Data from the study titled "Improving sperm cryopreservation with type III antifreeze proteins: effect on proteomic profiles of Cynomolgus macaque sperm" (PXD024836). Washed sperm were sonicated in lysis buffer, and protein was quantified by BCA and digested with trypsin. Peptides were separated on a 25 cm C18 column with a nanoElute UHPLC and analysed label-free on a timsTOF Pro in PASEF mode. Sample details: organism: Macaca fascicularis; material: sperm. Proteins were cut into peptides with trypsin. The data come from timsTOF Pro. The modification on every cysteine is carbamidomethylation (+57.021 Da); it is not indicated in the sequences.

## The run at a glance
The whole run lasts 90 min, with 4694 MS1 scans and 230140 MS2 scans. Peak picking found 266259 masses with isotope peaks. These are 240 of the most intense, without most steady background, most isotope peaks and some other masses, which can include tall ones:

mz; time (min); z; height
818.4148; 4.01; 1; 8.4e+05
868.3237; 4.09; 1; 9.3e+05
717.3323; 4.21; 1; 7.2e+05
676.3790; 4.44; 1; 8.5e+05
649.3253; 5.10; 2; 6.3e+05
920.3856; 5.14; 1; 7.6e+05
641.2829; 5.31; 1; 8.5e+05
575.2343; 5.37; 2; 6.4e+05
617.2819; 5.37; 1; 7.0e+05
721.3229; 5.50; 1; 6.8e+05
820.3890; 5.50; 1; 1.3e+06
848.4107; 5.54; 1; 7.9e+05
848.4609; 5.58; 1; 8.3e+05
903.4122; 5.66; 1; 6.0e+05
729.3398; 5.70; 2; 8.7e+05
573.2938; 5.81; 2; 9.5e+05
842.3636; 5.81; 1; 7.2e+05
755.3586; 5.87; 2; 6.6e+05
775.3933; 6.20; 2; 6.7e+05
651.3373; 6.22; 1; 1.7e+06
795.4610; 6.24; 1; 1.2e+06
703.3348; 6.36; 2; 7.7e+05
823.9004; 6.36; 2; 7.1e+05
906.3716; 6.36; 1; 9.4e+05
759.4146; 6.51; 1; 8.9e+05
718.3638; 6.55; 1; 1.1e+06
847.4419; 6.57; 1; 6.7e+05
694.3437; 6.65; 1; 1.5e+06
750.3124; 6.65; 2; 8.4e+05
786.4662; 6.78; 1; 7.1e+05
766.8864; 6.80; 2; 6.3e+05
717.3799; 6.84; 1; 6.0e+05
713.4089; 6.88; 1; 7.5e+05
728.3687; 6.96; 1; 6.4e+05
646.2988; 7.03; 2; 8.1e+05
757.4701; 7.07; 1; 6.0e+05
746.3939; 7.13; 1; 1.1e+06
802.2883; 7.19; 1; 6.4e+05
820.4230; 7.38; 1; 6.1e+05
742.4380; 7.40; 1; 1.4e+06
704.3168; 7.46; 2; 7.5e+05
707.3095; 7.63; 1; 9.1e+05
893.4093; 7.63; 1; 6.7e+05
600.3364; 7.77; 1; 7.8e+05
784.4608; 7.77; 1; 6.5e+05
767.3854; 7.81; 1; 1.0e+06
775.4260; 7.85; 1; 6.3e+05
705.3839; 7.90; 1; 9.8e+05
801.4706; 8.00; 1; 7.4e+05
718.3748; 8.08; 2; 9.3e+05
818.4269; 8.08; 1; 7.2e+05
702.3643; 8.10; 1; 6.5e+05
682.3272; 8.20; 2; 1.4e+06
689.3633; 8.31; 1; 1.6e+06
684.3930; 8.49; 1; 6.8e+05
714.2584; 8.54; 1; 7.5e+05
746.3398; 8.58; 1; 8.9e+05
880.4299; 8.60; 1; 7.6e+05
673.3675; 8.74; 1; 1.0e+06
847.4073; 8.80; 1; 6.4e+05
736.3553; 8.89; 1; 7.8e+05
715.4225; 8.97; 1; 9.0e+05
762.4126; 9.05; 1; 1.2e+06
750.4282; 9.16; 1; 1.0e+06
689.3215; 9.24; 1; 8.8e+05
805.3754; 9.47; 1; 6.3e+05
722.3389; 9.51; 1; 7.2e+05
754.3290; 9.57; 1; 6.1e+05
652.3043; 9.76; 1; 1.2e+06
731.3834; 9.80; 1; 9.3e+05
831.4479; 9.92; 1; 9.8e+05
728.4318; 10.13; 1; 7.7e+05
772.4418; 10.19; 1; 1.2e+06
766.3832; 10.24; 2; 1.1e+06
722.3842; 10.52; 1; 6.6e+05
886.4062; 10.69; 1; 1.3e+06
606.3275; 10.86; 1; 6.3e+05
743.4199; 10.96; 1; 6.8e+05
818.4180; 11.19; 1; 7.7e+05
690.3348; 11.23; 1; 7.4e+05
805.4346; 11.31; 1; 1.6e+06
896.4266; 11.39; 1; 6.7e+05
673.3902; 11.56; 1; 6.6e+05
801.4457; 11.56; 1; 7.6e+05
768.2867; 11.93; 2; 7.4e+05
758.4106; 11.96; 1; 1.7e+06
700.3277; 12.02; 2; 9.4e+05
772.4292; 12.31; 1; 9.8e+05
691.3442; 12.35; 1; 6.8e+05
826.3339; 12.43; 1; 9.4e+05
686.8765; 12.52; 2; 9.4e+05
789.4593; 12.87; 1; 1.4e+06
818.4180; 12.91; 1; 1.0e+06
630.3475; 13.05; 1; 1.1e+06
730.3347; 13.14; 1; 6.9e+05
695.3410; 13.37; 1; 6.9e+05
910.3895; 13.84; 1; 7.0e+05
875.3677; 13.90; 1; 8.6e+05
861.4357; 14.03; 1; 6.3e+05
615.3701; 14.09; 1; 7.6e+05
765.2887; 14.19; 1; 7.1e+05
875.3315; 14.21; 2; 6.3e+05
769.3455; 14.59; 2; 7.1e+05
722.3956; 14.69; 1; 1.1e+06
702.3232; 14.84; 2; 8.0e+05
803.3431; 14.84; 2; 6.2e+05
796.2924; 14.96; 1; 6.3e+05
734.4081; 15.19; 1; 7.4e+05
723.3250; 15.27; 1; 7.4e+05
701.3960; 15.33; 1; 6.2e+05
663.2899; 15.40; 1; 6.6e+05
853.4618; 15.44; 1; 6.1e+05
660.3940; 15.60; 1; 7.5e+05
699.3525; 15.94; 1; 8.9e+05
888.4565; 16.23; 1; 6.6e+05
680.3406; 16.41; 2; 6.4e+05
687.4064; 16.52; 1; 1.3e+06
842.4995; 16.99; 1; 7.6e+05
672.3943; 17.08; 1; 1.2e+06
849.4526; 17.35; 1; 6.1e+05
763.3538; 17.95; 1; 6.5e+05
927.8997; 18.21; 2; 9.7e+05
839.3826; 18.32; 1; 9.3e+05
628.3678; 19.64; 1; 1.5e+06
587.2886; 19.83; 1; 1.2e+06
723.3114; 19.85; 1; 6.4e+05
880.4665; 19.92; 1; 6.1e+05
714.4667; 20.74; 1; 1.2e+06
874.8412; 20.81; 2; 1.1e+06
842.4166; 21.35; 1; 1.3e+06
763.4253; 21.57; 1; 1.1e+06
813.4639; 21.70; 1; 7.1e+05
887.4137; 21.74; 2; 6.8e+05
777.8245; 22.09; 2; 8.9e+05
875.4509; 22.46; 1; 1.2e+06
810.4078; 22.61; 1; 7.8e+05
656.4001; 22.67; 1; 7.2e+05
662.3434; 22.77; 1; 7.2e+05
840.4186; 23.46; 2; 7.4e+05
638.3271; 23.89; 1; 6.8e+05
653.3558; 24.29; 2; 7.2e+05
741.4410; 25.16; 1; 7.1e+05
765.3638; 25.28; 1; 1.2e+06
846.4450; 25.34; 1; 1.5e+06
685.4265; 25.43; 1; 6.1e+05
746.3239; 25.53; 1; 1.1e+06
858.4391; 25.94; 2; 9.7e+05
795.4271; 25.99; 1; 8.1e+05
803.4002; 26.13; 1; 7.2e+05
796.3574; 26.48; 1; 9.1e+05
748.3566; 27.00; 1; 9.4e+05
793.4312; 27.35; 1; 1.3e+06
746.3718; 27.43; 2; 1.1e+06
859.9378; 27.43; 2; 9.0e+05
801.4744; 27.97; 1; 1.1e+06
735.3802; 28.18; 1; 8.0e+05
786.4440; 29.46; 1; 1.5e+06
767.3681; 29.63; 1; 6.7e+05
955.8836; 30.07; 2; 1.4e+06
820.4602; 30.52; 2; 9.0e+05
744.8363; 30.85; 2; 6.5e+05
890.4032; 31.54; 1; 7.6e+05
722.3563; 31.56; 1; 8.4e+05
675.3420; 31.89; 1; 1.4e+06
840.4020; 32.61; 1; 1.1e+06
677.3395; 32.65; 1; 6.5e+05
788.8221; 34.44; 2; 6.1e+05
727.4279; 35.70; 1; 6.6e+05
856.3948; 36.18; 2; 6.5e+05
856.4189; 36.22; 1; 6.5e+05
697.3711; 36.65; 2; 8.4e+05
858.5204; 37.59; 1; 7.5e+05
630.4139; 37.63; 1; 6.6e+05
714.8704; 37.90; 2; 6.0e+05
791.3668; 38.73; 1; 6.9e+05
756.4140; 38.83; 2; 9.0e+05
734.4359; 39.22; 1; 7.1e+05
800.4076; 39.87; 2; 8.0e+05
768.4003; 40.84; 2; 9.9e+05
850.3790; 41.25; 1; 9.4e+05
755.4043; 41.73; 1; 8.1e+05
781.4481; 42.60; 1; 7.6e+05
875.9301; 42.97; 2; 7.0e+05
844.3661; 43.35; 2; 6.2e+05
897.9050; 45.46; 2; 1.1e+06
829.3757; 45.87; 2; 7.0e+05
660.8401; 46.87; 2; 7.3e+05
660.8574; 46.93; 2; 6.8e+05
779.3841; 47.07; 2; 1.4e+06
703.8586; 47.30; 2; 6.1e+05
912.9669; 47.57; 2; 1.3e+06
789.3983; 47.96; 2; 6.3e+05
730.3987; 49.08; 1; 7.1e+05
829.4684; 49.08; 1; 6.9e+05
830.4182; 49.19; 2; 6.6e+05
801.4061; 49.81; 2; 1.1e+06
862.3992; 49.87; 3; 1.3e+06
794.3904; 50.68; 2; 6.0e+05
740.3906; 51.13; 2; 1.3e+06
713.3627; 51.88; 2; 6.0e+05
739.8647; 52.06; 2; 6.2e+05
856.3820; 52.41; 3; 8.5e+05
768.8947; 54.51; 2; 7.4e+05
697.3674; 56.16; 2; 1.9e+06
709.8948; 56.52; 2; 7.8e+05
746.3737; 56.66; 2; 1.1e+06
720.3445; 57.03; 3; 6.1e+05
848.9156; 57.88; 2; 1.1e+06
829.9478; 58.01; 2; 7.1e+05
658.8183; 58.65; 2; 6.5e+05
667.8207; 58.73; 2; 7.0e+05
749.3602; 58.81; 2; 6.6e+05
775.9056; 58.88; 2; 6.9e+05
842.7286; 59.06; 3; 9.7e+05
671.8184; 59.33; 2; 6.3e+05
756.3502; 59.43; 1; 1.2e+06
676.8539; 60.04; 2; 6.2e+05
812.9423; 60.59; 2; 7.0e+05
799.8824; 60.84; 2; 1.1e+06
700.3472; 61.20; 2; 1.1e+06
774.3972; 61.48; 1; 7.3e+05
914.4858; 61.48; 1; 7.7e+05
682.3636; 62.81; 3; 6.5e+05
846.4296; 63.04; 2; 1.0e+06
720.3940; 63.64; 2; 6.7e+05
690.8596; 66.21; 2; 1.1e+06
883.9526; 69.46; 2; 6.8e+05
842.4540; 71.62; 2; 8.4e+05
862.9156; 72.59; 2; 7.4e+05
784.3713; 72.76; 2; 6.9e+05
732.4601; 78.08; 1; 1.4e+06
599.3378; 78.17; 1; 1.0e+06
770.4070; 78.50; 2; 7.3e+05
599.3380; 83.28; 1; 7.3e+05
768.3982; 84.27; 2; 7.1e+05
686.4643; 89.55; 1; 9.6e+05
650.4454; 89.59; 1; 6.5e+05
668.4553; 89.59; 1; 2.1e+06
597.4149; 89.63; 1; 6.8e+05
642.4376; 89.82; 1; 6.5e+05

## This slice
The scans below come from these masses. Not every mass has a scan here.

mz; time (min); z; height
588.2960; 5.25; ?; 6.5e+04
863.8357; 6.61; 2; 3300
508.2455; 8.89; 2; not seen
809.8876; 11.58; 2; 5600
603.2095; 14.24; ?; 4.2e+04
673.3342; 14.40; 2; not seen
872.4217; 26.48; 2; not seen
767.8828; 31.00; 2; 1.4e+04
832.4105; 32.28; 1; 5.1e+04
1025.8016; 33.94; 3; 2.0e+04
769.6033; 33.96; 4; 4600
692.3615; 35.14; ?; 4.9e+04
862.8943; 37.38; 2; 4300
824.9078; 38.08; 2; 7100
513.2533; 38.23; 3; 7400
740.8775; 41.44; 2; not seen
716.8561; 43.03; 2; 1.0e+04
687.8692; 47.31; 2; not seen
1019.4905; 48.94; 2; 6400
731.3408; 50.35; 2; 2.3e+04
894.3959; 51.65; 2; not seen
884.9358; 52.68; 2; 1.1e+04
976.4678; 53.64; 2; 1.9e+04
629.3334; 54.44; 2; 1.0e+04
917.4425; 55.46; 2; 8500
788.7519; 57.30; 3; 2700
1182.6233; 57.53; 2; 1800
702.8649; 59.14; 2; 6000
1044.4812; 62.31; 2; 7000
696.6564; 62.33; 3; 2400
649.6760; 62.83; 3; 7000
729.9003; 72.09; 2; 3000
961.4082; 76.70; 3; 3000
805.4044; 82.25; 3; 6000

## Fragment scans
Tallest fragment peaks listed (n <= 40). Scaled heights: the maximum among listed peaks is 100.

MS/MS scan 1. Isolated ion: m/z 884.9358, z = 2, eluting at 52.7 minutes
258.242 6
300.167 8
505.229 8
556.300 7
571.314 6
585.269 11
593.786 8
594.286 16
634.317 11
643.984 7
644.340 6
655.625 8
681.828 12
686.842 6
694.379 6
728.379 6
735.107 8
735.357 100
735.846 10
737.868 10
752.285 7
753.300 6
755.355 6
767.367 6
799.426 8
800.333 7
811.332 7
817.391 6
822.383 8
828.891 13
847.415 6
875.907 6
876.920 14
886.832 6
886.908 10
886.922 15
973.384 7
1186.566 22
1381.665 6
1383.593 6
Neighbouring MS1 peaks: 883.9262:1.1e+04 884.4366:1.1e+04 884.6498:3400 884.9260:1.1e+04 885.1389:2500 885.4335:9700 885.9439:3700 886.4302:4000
Proposed sequence: LWPWPQNIQTSDQR
Estimated probability: 75%
Other possibilities: something else [25%]
Peak annotations: y4 505.229 | y7 847.415 | y10 1186.566 | y10++ 593.786 | y12++ 735.357 | b2 300.167 | y10-NH3++ 585.269

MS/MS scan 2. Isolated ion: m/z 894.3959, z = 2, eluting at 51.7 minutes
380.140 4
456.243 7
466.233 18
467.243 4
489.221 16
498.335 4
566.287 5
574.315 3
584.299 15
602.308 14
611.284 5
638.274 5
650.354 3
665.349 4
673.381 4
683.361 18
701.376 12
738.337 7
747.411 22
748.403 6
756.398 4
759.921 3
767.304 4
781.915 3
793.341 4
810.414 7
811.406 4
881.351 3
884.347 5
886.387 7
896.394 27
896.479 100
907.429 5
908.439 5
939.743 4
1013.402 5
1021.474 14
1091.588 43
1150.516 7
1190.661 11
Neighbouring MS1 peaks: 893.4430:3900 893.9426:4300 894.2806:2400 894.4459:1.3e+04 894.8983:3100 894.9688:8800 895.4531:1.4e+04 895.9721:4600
Proposed sequence: FLDDFENCPALYQR
Estimated probability: 90%
Peak annotations: y3 466.233 | y5 650.354 | y6 747.411 | y7 907.429 | y8 1021.474 | y9 1150.516 | b5 638.274 | b6 767.304 | b7 881.351 | y7 isotope 908.439

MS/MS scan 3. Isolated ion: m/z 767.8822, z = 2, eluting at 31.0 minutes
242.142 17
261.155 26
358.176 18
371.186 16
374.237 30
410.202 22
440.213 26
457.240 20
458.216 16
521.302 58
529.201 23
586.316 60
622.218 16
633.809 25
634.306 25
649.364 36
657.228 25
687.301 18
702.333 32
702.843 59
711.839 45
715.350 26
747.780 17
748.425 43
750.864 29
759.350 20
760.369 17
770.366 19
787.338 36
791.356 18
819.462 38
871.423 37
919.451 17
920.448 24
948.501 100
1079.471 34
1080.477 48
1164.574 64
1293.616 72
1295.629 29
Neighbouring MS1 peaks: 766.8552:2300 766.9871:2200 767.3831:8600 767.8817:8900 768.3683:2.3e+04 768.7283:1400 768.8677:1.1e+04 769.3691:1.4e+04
Proposed sequence: IQESEEAVQFINK
Estimated probability: 99%
Peak annotations: y2 261.155 | y3 374.237 | y4 521.302 | y5 649.364 | y6 748.425 | y7 819.462 | y8 948.501 | y10 1164.574 | y11 1293.616 | b3 371.186 | b4 458.216 | b7 787.338 | y12-H2O++ 702.333 | b4-H2O 440.213

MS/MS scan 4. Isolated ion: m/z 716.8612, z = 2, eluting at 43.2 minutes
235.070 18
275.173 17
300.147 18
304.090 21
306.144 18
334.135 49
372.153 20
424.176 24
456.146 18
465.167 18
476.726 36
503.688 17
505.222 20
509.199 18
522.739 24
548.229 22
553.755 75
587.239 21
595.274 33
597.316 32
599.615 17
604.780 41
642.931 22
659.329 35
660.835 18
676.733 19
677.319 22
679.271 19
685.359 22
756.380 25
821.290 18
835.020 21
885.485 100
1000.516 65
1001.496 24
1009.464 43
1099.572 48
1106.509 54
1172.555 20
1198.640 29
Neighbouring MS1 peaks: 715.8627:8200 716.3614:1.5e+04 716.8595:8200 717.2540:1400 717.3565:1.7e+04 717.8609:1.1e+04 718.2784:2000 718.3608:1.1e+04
Proposed sequence: SM[Oxidation]VVDPWGTVVAR
Estimated probability: 80%
Other possibilities: something else [20%]
Peak annotations: y8 885.485 | y9 1000.516 | y10 1099.572 | y11 1198.640 | b2 235.070 | b3 334.135 | b5 548.229 | a3 306.144

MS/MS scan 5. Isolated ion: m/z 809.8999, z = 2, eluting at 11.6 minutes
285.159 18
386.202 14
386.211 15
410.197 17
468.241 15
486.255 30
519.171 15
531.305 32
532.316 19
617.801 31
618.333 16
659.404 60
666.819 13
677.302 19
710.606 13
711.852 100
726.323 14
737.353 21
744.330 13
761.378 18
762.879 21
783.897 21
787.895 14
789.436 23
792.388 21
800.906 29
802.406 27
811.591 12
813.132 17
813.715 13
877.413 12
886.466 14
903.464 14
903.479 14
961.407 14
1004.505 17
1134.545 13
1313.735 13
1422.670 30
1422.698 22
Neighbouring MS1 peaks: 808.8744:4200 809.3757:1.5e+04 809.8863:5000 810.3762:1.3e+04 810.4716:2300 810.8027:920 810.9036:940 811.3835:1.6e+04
Proposed sequence: PVSTTETEDKGDVIK
Estimated probability: 99%
Peak annotations: y5 531.305 | y6 659.404 | y8 903.479 | y11++ 617.801 | y13 1422.698 | y13++ 711.852 | y14++ 761.378 | b5 486.255 | y8-NH3 886.466 | b5-H2O 468.241 | precursor-H2O++ 800.906

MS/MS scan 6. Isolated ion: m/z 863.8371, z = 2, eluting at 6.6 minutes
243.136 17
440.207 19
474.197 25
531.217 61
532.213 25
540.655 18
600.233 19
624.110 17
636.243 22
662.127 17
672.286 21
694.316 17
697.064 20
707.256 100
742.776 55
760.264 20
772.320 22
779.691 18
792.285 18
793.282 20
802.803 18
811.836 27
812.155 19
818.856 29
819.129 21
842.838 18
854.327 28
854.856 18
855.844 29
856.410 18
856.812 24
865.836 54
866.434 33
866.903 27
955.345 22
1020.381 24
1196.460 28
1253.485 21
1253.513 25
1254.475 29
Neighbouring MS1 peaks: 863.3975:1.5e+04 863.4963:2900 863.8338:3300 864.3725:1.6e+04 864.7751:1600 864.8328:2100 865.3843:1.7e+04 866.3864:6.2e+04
Proposed sequence: LEACGPGSSCSSEEEK
Estimated probability: 90%
Peak annotations: y11 1196.460 | y12 1253.485 | y13++ 707.256 | y14++ 742.776 | b4 474.197 | b5 531.217 | b8 772.320

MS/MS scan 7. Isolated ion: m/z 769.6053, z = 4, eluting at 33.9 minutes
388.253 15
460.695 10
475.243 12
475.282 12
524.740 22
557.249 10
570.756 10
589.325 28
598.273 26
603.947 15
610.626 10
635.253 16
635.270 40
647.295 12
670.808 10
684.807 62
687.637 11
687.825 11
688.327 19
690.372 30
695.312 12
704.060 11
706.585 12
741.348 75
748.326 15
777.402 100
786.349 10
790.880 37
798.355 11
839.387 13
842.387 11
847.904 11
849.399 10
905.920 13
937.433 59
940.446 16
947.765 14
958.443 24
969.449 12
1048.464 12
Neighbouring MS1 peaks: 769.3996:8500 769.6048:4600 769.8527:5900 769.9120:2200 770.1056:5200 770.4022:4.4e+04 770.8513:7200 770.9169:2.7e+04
Proposed sequence: AMPQNYQDSLGHEVIVNNQCSTNSLQK
Estimated probability: 90%
Peak annotations: y3 388.253 | y4 475.282 | y5 589.325 | y6 690.372 | y7 777.402 | y8 937.433 | y11++ 647.295 | y25+++ 958.443 | b15++ 842.387 | y9-NH3 1048.464 | y9-NH3++ 524.740 | y12-H2O++ 687.825

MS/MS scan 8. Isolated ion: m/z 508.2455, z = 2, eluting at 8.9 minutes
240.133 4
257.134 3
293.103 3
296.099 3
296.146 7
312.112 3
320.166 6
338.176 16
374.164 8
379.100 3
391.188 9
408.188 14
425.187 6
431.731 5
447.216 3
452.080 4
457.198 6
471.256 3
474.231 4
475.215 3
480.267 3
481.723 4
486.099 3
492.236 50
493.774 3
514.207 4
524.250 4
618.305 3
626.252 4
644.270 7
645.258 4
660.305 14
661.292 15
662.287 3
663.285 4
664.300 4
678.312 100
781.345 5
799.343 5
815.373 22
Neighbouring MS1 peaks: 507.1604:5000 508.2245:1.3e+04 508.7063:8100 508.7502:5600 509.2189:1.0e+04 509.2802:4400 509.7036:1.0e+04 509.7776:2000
Proposed sequence: SLHWTSER
Estimated probability: 99%
Peak annotations: y3 391.188 | y4 492.236 | y5 678.312 | y6 815.373 | y6++ 408.188 | b3 338.176 | b4 524.250 | y3-NH3 374.164 | y5-H2O 660.305 | y5-NH3 661.292 | b3-H2O 320.166 | internal-HWT 425.187

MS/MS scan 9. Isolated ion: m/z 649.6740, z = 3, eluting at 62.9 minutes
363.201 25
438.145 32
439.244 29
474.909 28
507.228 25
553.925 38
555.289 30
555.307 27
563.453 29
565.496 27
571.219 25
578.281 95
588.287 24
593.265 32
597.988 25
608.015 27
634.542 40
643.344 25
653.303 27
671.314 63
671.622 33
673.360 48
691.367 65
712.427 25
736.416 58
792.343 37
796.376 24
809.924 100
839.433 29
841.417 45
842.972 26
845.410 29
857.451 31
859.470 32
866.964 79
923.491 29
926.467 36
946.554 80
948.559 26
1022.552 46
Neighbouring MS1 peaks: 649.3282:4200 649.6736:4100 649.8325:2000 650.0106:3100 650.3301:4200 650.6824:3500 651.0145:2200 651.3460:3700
Proposed sequence: TNLSSVHGILSFIQSSTR
Estimated probability: 90%
Peak annotations: y3 363.201 | y5 578.281 | y6 691.367 | y12++ 673.360 | y15++ 809.924 | y17++ 923.491 | b8 796.376 | b10 1022.552 | b11++ 555.307 | y16-H2O++ 857.451

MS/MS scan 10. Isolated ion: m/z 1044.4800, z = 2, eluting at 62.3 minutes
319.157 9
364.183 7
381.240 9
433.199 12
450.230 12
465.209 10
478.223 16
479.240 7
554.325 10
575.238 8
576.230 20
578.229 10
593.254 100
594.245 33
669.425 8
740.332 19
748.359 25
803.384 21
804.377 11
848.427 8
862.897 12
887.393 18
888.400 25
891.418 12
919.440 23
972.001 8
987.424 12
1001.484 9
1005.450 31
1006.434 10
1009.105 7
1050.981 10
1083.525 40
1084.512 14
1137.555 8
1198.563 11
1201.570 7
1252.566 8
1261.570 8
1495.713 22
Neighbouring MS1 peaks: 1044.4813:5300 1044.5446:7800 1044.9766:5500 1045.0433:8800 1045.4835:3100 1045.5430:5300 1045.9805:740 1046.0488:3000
Proposed sequence: SYLNDPISDPVFFQSCAK
Estimated probability: 99%
Peak annotations: y4 465.209 | y6 740.332 | y7 887.393 | y9 1083.525 | y10 1198.563 | y13++ 748.359 | y15++ 862.897 | y16++ 919.440 | b3 364.183 | b4 478.223 | b5 593.254 | b7 803.384 | b9 1005.450 | b11 1201.570 | b13 1495.713 | b5-H2O 575.238 | b5-NH3 576.230 | b9-H2O 987.424 | b10-H2O 1084.512 | a4 450.230

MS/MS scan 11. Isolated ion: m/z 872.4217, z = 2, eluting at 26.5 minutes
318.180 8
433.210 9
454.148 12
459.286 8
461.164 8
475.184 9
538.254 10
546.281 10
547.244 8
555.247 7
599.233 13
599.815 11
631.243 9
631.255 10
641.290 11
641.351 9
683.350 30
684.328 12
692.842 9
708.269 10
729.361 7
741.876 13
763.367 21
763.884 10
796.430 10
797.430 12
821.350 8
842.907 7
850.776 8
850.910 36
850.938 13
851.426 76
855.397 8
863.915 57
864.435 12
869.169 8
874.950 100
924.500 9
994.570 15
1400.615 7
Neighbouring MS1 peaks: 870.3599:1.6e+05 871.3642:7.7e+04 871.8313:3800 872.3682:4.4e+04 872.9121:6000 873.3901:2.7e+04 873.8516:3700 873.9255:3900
Proposed sequence: AFVDNCLQLHEAK[Carbamyl]R
Estimated probability: 70%
Other possibilities: something else [30%]
Peak annotations: y5 683.350 | y6 796.430 | y7 924.500 | y12++ 763.367 | b3 318.180 | b4 433.210 | b5 547.244 | precursor-NH3++ 863.915

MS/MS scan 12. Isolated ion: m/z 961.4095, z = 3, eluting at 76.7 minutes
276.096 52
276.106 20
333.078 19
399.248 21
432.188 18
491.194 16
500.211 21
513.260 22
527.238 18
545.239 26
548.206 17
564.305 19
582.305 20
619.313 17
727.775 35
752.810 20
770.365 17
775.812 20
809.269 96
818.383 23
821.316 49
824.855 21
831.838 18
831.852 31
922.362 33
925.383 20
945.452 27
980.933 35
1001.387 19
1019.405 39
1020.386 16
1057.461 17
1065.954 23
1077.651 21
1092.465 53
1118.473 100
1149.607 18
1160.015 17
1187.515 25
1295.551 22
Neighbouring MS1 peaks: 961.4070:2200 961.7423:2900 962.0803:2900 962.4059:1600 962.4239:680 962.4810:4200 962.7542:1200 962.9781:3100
Proposed sequence: STCSGDSGGPLVCDGVLQGITSWGSQPC
Estimated probability: 90%
Peak annotations: y2 276.106 | y4 491.194 | y5 548.206 | y7 821.316 | y8 922.362 | y10 1092.465 | b9 809.269 | b11 1019.405 | b12 1118.473 | b11-H2O 1001.387 | internal-TSWG 432.188

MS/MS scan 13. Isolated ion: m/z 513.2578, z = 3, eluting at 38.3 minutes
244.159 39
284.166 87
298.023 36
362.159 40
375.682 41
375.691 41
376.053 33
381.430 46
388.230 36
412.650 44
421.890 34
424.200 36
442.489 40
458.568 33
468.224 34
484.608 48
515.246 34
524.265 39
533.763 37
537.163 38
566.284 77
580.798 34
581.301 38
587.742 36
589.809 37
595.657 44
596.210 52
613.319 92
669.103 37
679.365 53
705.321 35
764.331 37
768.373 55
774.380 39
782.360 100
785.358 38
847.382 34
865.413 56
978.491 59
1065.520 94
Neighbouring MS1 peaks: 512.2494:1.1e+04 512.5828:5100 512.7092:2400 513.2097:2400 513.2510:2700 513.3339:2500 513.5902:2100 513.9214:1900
Proposed sequence: LDMLSIDHLTDHK
Estimated probability: 99%
Peak annotations: y2 284.166 | y5 613.319 | y6++ 375.691 | y7 865.413 | y8 978.491 | y9 1065.520 | y10++ 589.809 | y7-H2O 847.382 | y7-H2O++ 424.200 | y9-H2O++ 524.265 | y10-H2O++ 580.798 | y10-NH3++ 581.301

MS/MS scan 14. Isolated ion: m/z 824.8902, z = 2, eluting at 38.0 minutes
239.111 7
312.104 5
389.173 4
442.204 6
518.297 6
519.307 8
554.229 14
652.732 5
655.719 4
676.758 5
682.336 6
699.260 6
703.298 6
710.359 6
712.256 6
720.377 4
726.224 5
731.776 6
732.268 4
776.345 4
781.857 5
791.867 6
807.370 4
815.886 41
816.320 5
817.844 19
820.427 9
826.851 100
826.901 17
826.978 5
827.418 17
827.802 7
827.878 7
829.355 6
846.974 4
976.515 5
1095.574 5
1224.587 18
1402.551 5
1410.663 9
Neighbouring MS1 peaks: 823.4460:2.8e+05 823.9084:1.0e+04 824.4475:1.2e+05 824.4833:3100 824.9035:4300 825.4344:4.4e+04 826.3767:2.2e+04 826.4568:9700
Proposed sequence: HTWEFQTSNPVFR
Estimated probability: 80%
Other possibilities: something else [20%]
Peak annotations: y4 518.297 | y7 820.427 | y10 1224.587 | y11 1410.663 | b2 239.111 | b4 554.229 | b6 829.355 | precursor-H2O++ 815.886

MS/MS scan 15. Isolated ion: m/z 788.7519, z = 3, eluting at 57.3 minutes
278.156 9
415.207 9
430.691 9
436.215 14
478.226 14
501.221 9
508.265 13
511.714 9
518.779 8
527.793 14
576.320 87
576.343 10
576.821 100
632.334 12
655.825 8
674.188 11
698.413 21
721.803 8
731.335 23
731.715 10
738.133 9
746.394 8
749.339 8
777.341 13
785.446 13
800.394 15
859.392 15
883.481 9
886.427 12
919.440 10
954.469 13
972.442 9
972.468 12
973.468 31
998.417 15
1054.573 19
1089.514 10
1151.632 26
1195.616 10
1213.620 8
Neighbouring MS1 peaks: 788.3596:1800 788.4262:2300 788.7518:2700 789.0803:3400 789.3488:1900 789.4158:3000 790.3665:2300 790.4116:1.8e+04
Proposed sequence: ATIEGQMQLLQPPATSPVLQGGK
Estimated probability: 90%
Peak annotations: y7 698.413 | y8 785.446 | y11 1054.573 | y11++ 527.793 | y12 1151.632 | y12++ 576.320 | b7 731.335 | b8 859.392 | b9 972.468 | b11 1213.620 | b9-H2O 954.469 | b11-H2O 1195.616 | y12++ isotope 576.821

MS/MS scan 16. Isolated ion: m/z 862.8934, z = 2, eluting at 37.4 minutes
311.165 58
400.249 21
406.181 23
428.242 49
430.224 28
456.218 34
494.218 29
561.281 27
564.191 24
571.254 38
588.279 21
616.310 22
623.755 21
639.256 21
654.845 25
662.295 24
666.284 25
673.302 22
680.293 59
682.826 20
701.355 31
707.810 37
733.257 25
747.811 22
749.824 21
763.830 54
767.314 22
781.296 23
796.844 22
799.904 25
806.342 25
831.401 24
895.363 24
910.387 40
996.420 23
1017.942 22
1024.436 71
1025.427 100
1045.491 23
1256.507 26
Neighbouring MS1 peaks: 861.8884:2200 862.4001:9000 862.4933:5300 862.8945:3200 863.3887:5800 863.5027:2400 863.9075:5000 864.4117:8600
Proposed sequence: LSQVCLNTEWAEM[Oxidation]K
Estimated probability: 90%
Peak annotations: y4 494.218 | y5 680.293 | y7 910.387 | y8 1024.436 | y13++ 806.342 | b4 428.242 | b5 588.279 | b6 701.355 | b9 1045.491 | y4-CH4SO 430.224 | y5-H2O 662.295 | b3-H2O 311.165 | b5-NH3 571.254 | a4 400.249

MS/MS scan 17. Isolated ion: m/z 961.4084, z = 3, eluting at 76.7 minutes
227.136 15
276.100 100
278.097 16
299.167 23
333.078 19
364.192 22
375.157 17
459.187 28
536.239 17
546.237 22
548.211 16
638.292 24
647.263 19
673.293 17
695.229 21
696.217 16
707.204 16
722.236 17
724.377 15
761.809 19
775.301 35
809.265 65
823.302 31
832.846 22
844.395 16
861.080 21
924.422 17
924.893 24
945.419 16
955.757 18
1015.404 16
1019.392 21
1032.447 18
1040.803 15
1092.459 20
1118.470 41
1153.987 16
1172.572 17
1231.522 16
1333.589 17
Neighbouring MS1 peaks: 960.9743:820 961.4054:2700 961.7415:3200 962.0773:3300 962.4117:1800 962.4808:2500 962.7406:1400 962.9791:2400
Same precursor as scan 12 and at about the same time. Shared peaks include that scan's b9, b11, b12, y2, y5 and y10.
Proposed sequence: STCSGDSGGPLVCDGVLQGITSWGSQPC
Estimated probability: 90%
Peak annotations: y2 276.100 | y5 548.211 | y10 1092.459 | y12 1333.589 | b7 695.229 | b9 809.265 | b11 1019.392 | b12 1118.470 | internal-LQG 299.167

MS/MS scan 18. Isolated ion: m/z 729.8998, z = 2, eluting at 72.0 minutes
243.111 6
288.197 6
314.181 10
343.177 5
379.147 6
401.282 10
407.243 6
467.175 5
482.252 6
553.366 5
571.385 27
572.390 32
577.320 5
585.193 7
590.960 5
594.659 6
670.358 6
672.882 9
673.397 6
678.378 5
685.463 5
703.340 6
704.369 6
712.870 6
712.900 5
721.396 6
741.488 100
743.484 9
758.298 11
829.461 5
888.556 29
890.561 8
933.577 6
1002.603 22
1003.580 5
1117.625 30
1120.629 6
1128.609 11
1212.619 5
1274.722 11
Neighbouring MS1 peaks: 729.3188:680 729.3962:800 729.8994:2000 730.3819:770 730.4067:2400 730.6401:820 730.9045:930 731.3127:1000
Proposed sequence: NAGVDNFGLGLLLR
Estimated probability: 99%
Peak annotations: y2 288.197 | y3 401.282 | y5 571.385 | y7 741.488 | y8 888.556 | y9 1002.603 | y10 1117.625 | y13++ 672.882 | b8-NH3 758.298

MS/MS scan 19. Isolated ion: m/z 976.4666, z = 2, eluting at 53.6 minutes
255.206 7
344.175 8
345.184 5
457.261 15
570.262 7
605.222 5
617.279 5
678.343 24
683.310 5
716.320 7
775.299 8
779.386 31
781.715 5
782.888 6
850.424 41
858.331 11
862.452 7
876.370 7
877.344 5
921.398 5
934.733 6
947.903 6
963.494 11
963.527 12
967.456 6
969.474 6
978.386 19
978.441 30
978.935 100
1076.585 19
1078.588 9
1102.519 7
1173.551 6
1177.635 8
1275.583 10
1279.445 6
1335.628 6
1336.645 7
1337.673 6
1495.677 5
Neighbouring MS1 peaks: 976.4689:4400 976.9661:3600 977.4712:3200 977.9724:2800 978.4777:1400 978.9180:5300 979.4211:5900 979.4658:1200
Proposed sequence: no peptide assigned

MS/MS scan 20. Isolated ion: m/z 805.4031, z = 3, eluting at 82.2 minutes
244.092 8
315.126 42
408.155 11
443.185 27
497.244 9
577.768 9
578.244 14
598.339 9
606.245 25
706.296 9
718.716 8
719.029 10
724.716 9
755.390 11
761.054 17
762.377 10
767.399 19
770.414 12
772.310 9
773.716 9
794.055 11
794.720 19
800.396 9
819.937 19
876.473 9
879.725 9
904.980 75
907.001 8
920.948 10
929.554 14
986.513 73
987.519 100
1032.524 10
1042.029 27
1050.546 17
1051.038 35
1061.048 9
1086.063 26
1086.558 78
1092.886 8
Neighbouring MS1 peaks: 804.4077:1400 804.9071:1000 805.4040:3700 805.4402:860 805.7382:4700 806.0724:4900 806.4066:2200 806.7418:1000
Proposed sequence: DQAQYGLTDEVHQLEATIAALK
Estimated probability: 90%
Peak annotations: y9 929.554 | y15++ 819.937 | y16++ 876.473 | y17++ 904.980 | y18++ 986.513 | y19++ 1050.546 | y20++ 1086.063 | b2 244.092 | b3 315.126 | b4 443.185 | b5 606.245 | y19-NH3++ 1042.029 | y19++ isotope 1051.038

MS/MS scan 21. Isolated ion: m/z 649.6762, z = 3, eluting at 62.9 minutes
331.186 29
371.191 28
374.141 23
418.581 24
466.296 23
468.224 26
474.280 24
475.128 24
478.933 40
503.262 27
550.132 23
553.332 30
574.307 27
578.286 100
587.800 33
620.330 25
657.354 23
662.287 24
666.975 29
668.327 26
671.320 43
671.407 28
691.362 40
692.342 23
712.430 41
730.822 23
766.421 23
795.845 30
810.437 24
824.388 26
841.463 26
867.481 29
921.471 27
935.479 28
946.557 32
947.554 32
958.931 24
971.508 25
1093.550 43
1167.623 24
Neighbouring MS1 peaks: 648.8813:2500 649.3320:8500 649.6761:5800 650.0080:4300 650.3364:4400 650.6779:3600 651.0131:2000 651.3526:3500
Proposed sequence: TNLSSVHGILSFIQSSTR
Estimated probability: 60%
Other possibilities: something else [40%]
Peak annotations: y5 578.286 | y6 691.362 | y14++ 766.421 | b10-NH3++ 503.262 | b12-NH3++ 620.330

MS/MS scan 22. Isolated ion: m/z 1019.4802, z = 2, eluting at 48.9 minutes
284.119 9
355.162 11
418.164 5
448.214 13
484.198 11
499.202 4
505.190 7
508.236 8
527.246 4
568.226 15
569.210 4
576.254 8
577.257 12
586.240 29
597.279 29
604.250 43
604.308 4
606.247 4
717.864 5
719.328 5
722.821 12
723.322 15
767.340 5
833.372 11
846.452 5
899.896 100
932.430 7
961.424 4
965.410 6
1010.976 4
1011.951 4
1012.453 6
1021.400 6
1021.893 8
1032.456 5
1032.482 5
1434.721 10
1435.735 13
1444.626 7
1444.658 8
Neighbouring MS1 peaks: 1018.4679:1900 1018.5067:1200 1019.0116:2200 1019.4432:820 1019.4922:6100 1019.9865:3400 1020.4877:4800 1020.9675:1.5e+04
Proposed sequence: GSDASSVPYTLDQGTMALPK
Estimated probability: 60%
Other possibilities: something else [40%]
Peak annotations: y13 1434.721 | y13++ 717.864 | b5 418.164 | b6 505.190 | b7 604.250 | b10 965.410 | b7-H2O 586.240 | a7 576.254 | precursor-NH3++ 1010.976 | y13 isotope 1435.735

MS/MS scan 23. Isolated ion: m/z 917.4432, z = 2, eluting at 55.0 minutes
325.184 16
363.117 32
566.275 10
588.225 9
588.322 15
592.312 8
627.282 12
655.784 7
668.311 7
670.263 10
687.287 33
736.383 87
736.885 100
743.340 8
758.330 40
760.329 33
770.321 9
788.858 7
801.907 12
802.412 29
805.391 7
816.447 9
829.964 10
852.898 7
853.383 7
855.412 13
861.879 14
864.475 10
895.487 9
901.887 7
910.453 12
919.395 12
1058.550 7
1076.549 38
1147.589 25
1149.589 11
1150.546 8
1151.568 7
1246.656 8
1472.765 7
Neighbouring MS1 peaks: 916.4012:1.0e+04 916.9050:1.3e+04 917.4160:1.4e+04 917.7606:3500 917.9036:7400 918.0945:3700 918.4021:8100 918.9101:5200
Proposed sequence: CAMPQVAPDLYAELQK
Estimated probability: 90%
Peak annotations: y5 588.322 | y7 864.475 | y9 1076.549 | y10 1147.589 | y11 1246.656 | y13++ 736.383 | y14++ 801.907 | b3 363.117 | b5 588.225 | b6 687.287 | b7 758.330 | y9-H2O 1058.550 | b6-NH3 670.263 | internal-PQV 325.184 | y13++ isotope 736.885

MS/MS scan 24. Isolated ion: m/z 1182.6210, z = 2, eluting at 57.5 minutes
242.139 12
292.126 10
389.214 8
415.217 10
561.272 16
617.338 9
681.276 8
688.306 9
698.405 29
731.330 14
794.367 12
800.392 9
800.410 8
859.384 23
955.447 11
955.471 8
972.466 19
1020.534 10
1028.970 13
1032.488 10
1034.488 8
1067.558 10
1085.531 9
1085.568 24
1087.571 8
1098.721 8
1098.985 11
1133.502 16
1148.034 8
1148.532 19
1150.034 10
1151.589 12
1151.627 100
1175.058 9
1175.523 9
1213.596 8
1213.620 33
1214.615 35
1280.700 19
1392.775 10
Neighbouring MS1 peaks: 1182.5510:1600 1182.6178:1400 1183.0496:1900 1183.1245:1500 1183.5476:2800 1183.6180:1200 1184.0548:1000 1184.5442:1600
The same neutral mass as scan 15, in a different charge state and at about the same time. Shared peaks include scan 15's b7, b8, b9, b11, y7 and y12.
Proposed sequence: ATIEGQMQLLQPPATSPVLQGGK
Estimated probability: 90%
Peak annotations: y4 389.214 | y7 698.405 | y12 1151.627 | y14 1392.775 | b4 415.217 | b7 731.330 | b8 859.384 | b9 972.466 | b10 1085.568 | b11 1213.620 | y21-H2O++ 1087.571 | b9-NH3 955.447 | b10-H2O 1067.558 | b11 isotope 1214.615

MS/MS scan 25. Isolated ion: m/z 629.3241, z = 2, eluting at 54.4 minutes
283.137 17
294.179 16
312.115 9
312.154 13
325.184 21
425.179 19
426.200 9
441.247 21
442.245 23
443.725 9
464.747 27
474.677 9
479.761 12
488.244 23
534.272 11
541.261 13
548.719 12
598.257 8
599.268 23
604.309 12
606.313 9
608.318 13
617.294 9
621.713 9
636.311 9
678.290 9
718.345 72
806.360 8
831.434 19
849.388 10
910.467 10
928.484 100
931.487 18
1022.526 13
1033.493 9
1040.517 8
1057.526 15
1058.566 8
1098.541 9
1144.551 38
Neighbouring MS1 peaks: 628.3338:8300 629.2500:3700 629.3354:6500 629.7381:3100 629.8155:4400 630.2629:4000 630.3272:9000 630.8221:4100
Proposed sequence: ISEPINYFFK
Estimated probability: 99%
Peak annotations: y2 294.179 | y3 441.247 | y4 604.309 | y5 718.345 | y6 831.434 | y7 928.484 | y7++ 464.747 | y8 1057.526 | y9 1144.551 | b3-H2O 312.154 | internal-PIN 325.184 | internal-NYF 425.179 | internal-PINY 488.244

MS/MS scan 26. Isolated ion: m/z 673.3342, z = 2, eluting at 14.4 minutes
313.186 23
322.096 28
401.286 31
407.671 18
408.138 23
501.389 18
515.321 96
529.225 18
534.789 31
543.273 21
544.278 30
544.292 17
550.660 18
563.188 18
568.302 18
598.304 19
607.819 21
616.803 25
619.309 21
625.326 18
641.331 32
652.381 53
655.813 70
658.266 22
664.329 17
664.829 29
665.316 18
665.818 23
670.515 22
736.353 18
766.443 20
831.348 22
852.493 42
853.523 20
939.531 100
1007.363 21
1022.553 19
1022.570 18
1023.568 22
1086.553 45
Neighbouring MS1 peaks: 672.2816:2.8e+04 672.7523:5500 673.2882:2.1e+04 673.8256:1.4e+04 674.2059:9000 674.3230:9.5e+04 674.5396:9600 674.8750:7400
Proposed sequence: MQM[Oxidation]SSLHNIIR
Estimated probability: 98%
Peak annotations: y3 401.286 | y4 515.321 | y5 652.381 | y7 852.493 | y8 939.531 | y9 1086.553 | y10++ 607.819 | b7 831.348 | y9-CH4SO 1022.570 | y9-H2O++ 534.789 | b5-H2O 563.188 | b7-NH3++ 407.671 | precursor-CH4SO++ 641.331 | precursor-H2O++ 664.329 | precursor-NH3++ 664.829 | y9-CH4SO isotope 1023.568

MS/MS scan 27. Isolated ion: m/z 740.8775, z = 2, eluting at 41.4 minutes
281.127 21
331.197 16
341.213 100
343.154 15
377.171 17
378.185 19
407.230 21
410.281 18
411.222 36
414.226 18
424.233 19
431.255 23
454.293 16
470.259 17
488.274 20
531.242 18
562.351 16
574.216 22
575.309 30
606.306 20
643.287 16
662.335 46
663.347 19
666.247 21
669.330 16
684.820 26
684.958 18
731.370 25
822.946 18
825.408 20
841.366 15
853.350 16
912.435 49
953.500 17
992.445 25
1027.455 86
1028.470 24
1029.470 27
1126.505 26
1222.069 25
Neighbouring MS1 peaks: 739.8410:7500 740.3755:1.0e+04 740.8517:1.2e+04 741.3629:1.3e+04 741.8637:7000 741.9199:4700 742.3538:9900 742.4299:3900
Proposed sequence: INLLDSYSSGNIGK
Estimated probability: 99%
Peak annotations: y4 431.255 | y5 488.274 | y6 575.309 | y7 662.335 | y8 825.408 | y9 912.435 | y10 1027.455 | b3 341.213 | b4 454.293 | y4-NH3 414.226

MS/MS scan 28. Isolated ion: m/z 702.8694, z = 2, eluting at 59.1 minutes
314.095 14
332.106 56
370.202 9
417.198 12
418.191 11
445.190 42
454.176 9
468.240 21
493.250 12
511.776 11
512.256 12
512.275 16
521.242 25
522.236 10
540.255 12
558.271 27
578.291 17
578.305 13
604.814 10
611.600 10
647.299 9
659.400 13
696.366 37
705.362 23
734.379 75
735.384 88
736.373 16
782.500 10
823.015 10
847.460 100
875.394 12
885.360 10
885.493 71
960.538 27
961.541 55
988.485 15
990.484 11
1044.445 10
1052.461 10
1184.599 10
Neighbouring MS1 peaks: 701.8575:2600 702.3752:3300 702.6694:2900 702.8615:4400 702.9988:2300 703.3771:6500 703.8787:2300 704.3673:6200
Proposed sequence: DTDILLGVTCGLK
Estimated probability: 90%
Peak annotations: y5 578.291 | y7 734.379 | y8 847.460 | y9 960.538 | b3 332.106 | b4 445.190 | b5 558.271 | b3-H2O 314.095

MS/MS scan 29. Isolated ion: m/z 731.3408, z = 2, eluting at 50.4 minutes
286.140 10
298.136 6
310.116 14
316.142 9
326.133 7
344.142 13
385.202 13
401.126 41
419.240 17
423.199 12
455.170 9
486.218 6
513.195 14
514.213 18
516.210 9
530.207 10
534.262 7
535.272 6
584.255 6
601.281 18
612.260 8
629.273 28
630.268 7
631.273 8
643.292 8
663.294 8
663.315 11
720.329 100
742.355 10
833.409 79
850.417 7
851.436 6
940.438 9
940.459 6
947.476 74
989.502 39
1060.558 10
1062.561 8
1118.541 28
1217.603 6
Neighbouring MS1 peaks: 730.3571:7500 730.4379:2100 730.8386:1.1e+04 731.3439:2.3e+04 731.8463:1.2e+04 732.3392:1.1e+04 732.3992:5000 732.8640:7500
Proposed sequence: EDVEGVLGEDIMR
Estimated probability: 99%
Peak annotations: y3 419.240 | y4 534.262 | y6 720.329 | y7 833.409 | y9 989.502 | y10 1118.541 | y11 1217.603 | b3 344.142 | b5 530.207 | b6 629.273 | b7 742.355 | b3-H2O 326.133 | b4-H2O 455.170 | a6 601.281 | internal-VEG 286.140 | internal-VEGV 385.202

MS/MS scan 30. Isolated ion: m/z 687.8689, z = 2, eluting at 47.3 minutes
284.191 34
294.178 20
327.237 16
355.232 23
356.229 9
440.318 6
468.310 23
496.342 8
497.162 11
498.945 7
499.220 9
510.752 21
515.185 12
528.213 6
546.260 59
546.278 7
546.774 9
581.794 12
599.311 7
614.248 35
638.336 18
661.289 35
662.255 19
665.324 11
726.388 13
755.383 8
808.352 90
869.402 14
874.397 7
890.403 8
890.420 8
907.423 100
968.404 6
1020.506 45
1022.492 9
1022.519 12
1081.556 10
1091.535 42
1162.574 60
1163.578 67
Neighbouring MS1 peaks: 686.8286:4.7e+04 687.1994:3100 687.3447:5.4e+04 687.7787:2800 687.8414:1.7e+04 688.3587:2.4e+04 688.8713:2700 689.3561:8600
Proposed sequence: VLAAIVFDHDFK
Estimated probability: 99%
Peak annotations: y2 294.178 | y4 546.260 | y5 661.289 | y6 808.352 | y7 907.423 | y8 1020.506 | y8++ 510.752 | y9 1091.535 | y9++ 546.278 | y10 1162.574 | y10++ 581.794 | y11++ 638.336 | b3 284.191 | b4 355.232 | b5 468.310 | b10 1081.556 | y7-NH3 890.403 | a4 327.237 | a5 440.318 | internal-FDHD 515.185 | y10 isotope 1163.578

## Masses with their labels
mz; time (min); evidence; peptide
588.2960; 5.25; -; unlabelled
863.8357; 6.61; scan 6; LEACGPGSSCSSEEEK
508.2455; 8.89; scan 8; SLHWTSER
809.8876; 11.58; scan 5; PVSTTETEDKGDVIK
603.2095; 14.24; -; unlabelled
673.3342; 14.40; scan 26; MQM[Oxidation]SSLHNIIR
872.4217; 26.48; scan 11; AFVDNCLQLHEAK[Carbamyl]R (uncertain)
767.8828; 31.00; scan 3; IQESEEAVQFINK
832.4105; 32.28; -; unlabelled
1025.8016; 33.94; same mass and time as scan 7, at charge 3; AMPQNYQDSLGHEVIVNNQCSTNSLQK
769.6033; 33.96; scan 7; AMPQNYQDSLGHEVIVNNQCSTNSLQK
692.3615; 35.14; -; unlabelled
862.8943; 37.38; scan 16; LSQVCLNTEWAEM[Oxidation]K
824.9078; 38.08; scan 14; HTWEFQTSNPVFR (uncertain)
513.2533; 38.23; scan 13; LDMLSIDHLTDHK
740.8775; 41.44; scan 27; INLLDSYSSGNIGK
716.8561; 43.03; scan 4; SM[Oxidation]VVDPWGTVVAR (uncertain)
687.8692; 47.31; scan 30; VLAAIVFDHDFK
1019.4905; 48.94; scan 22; GSDASSVPYTLDQGTMALPK (uncertain)
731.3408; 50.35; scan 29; EDVEGVLGEDIMR
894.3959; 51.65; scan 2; FLDDFENCPALYQR
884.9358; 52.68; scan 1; LWPWPQNIQTSDQR (uncertain)
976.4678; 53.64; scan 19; unlabelled
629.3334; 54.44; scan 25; ISEPINYFFK
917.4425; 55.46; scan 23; CAMPQVAPDLYAELQK
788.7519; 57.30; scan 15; ATIEGQMQLLQPPATSPVLQGGK
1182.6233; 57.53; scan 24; ATIEGQMQLLQPPATSPVLQGGK
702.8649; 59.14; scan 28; DTDILLGVTCGLK
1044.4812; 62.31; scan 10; SYLNDPISDPVFFQSCAK
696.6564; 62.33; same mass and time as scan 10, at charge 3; SYLNDPISDPVFFQSCAK
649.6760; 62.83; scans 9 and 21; TNLSSVHGILSFIQSSTR
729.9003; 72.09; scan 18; NAGVDNFGLGLLLR
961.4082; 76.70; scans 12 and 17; STCSGDSGGPLVCDGVLQGITSWGSQPC
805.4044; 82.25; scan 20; DQAQYGLTDEVHQLEATIAALK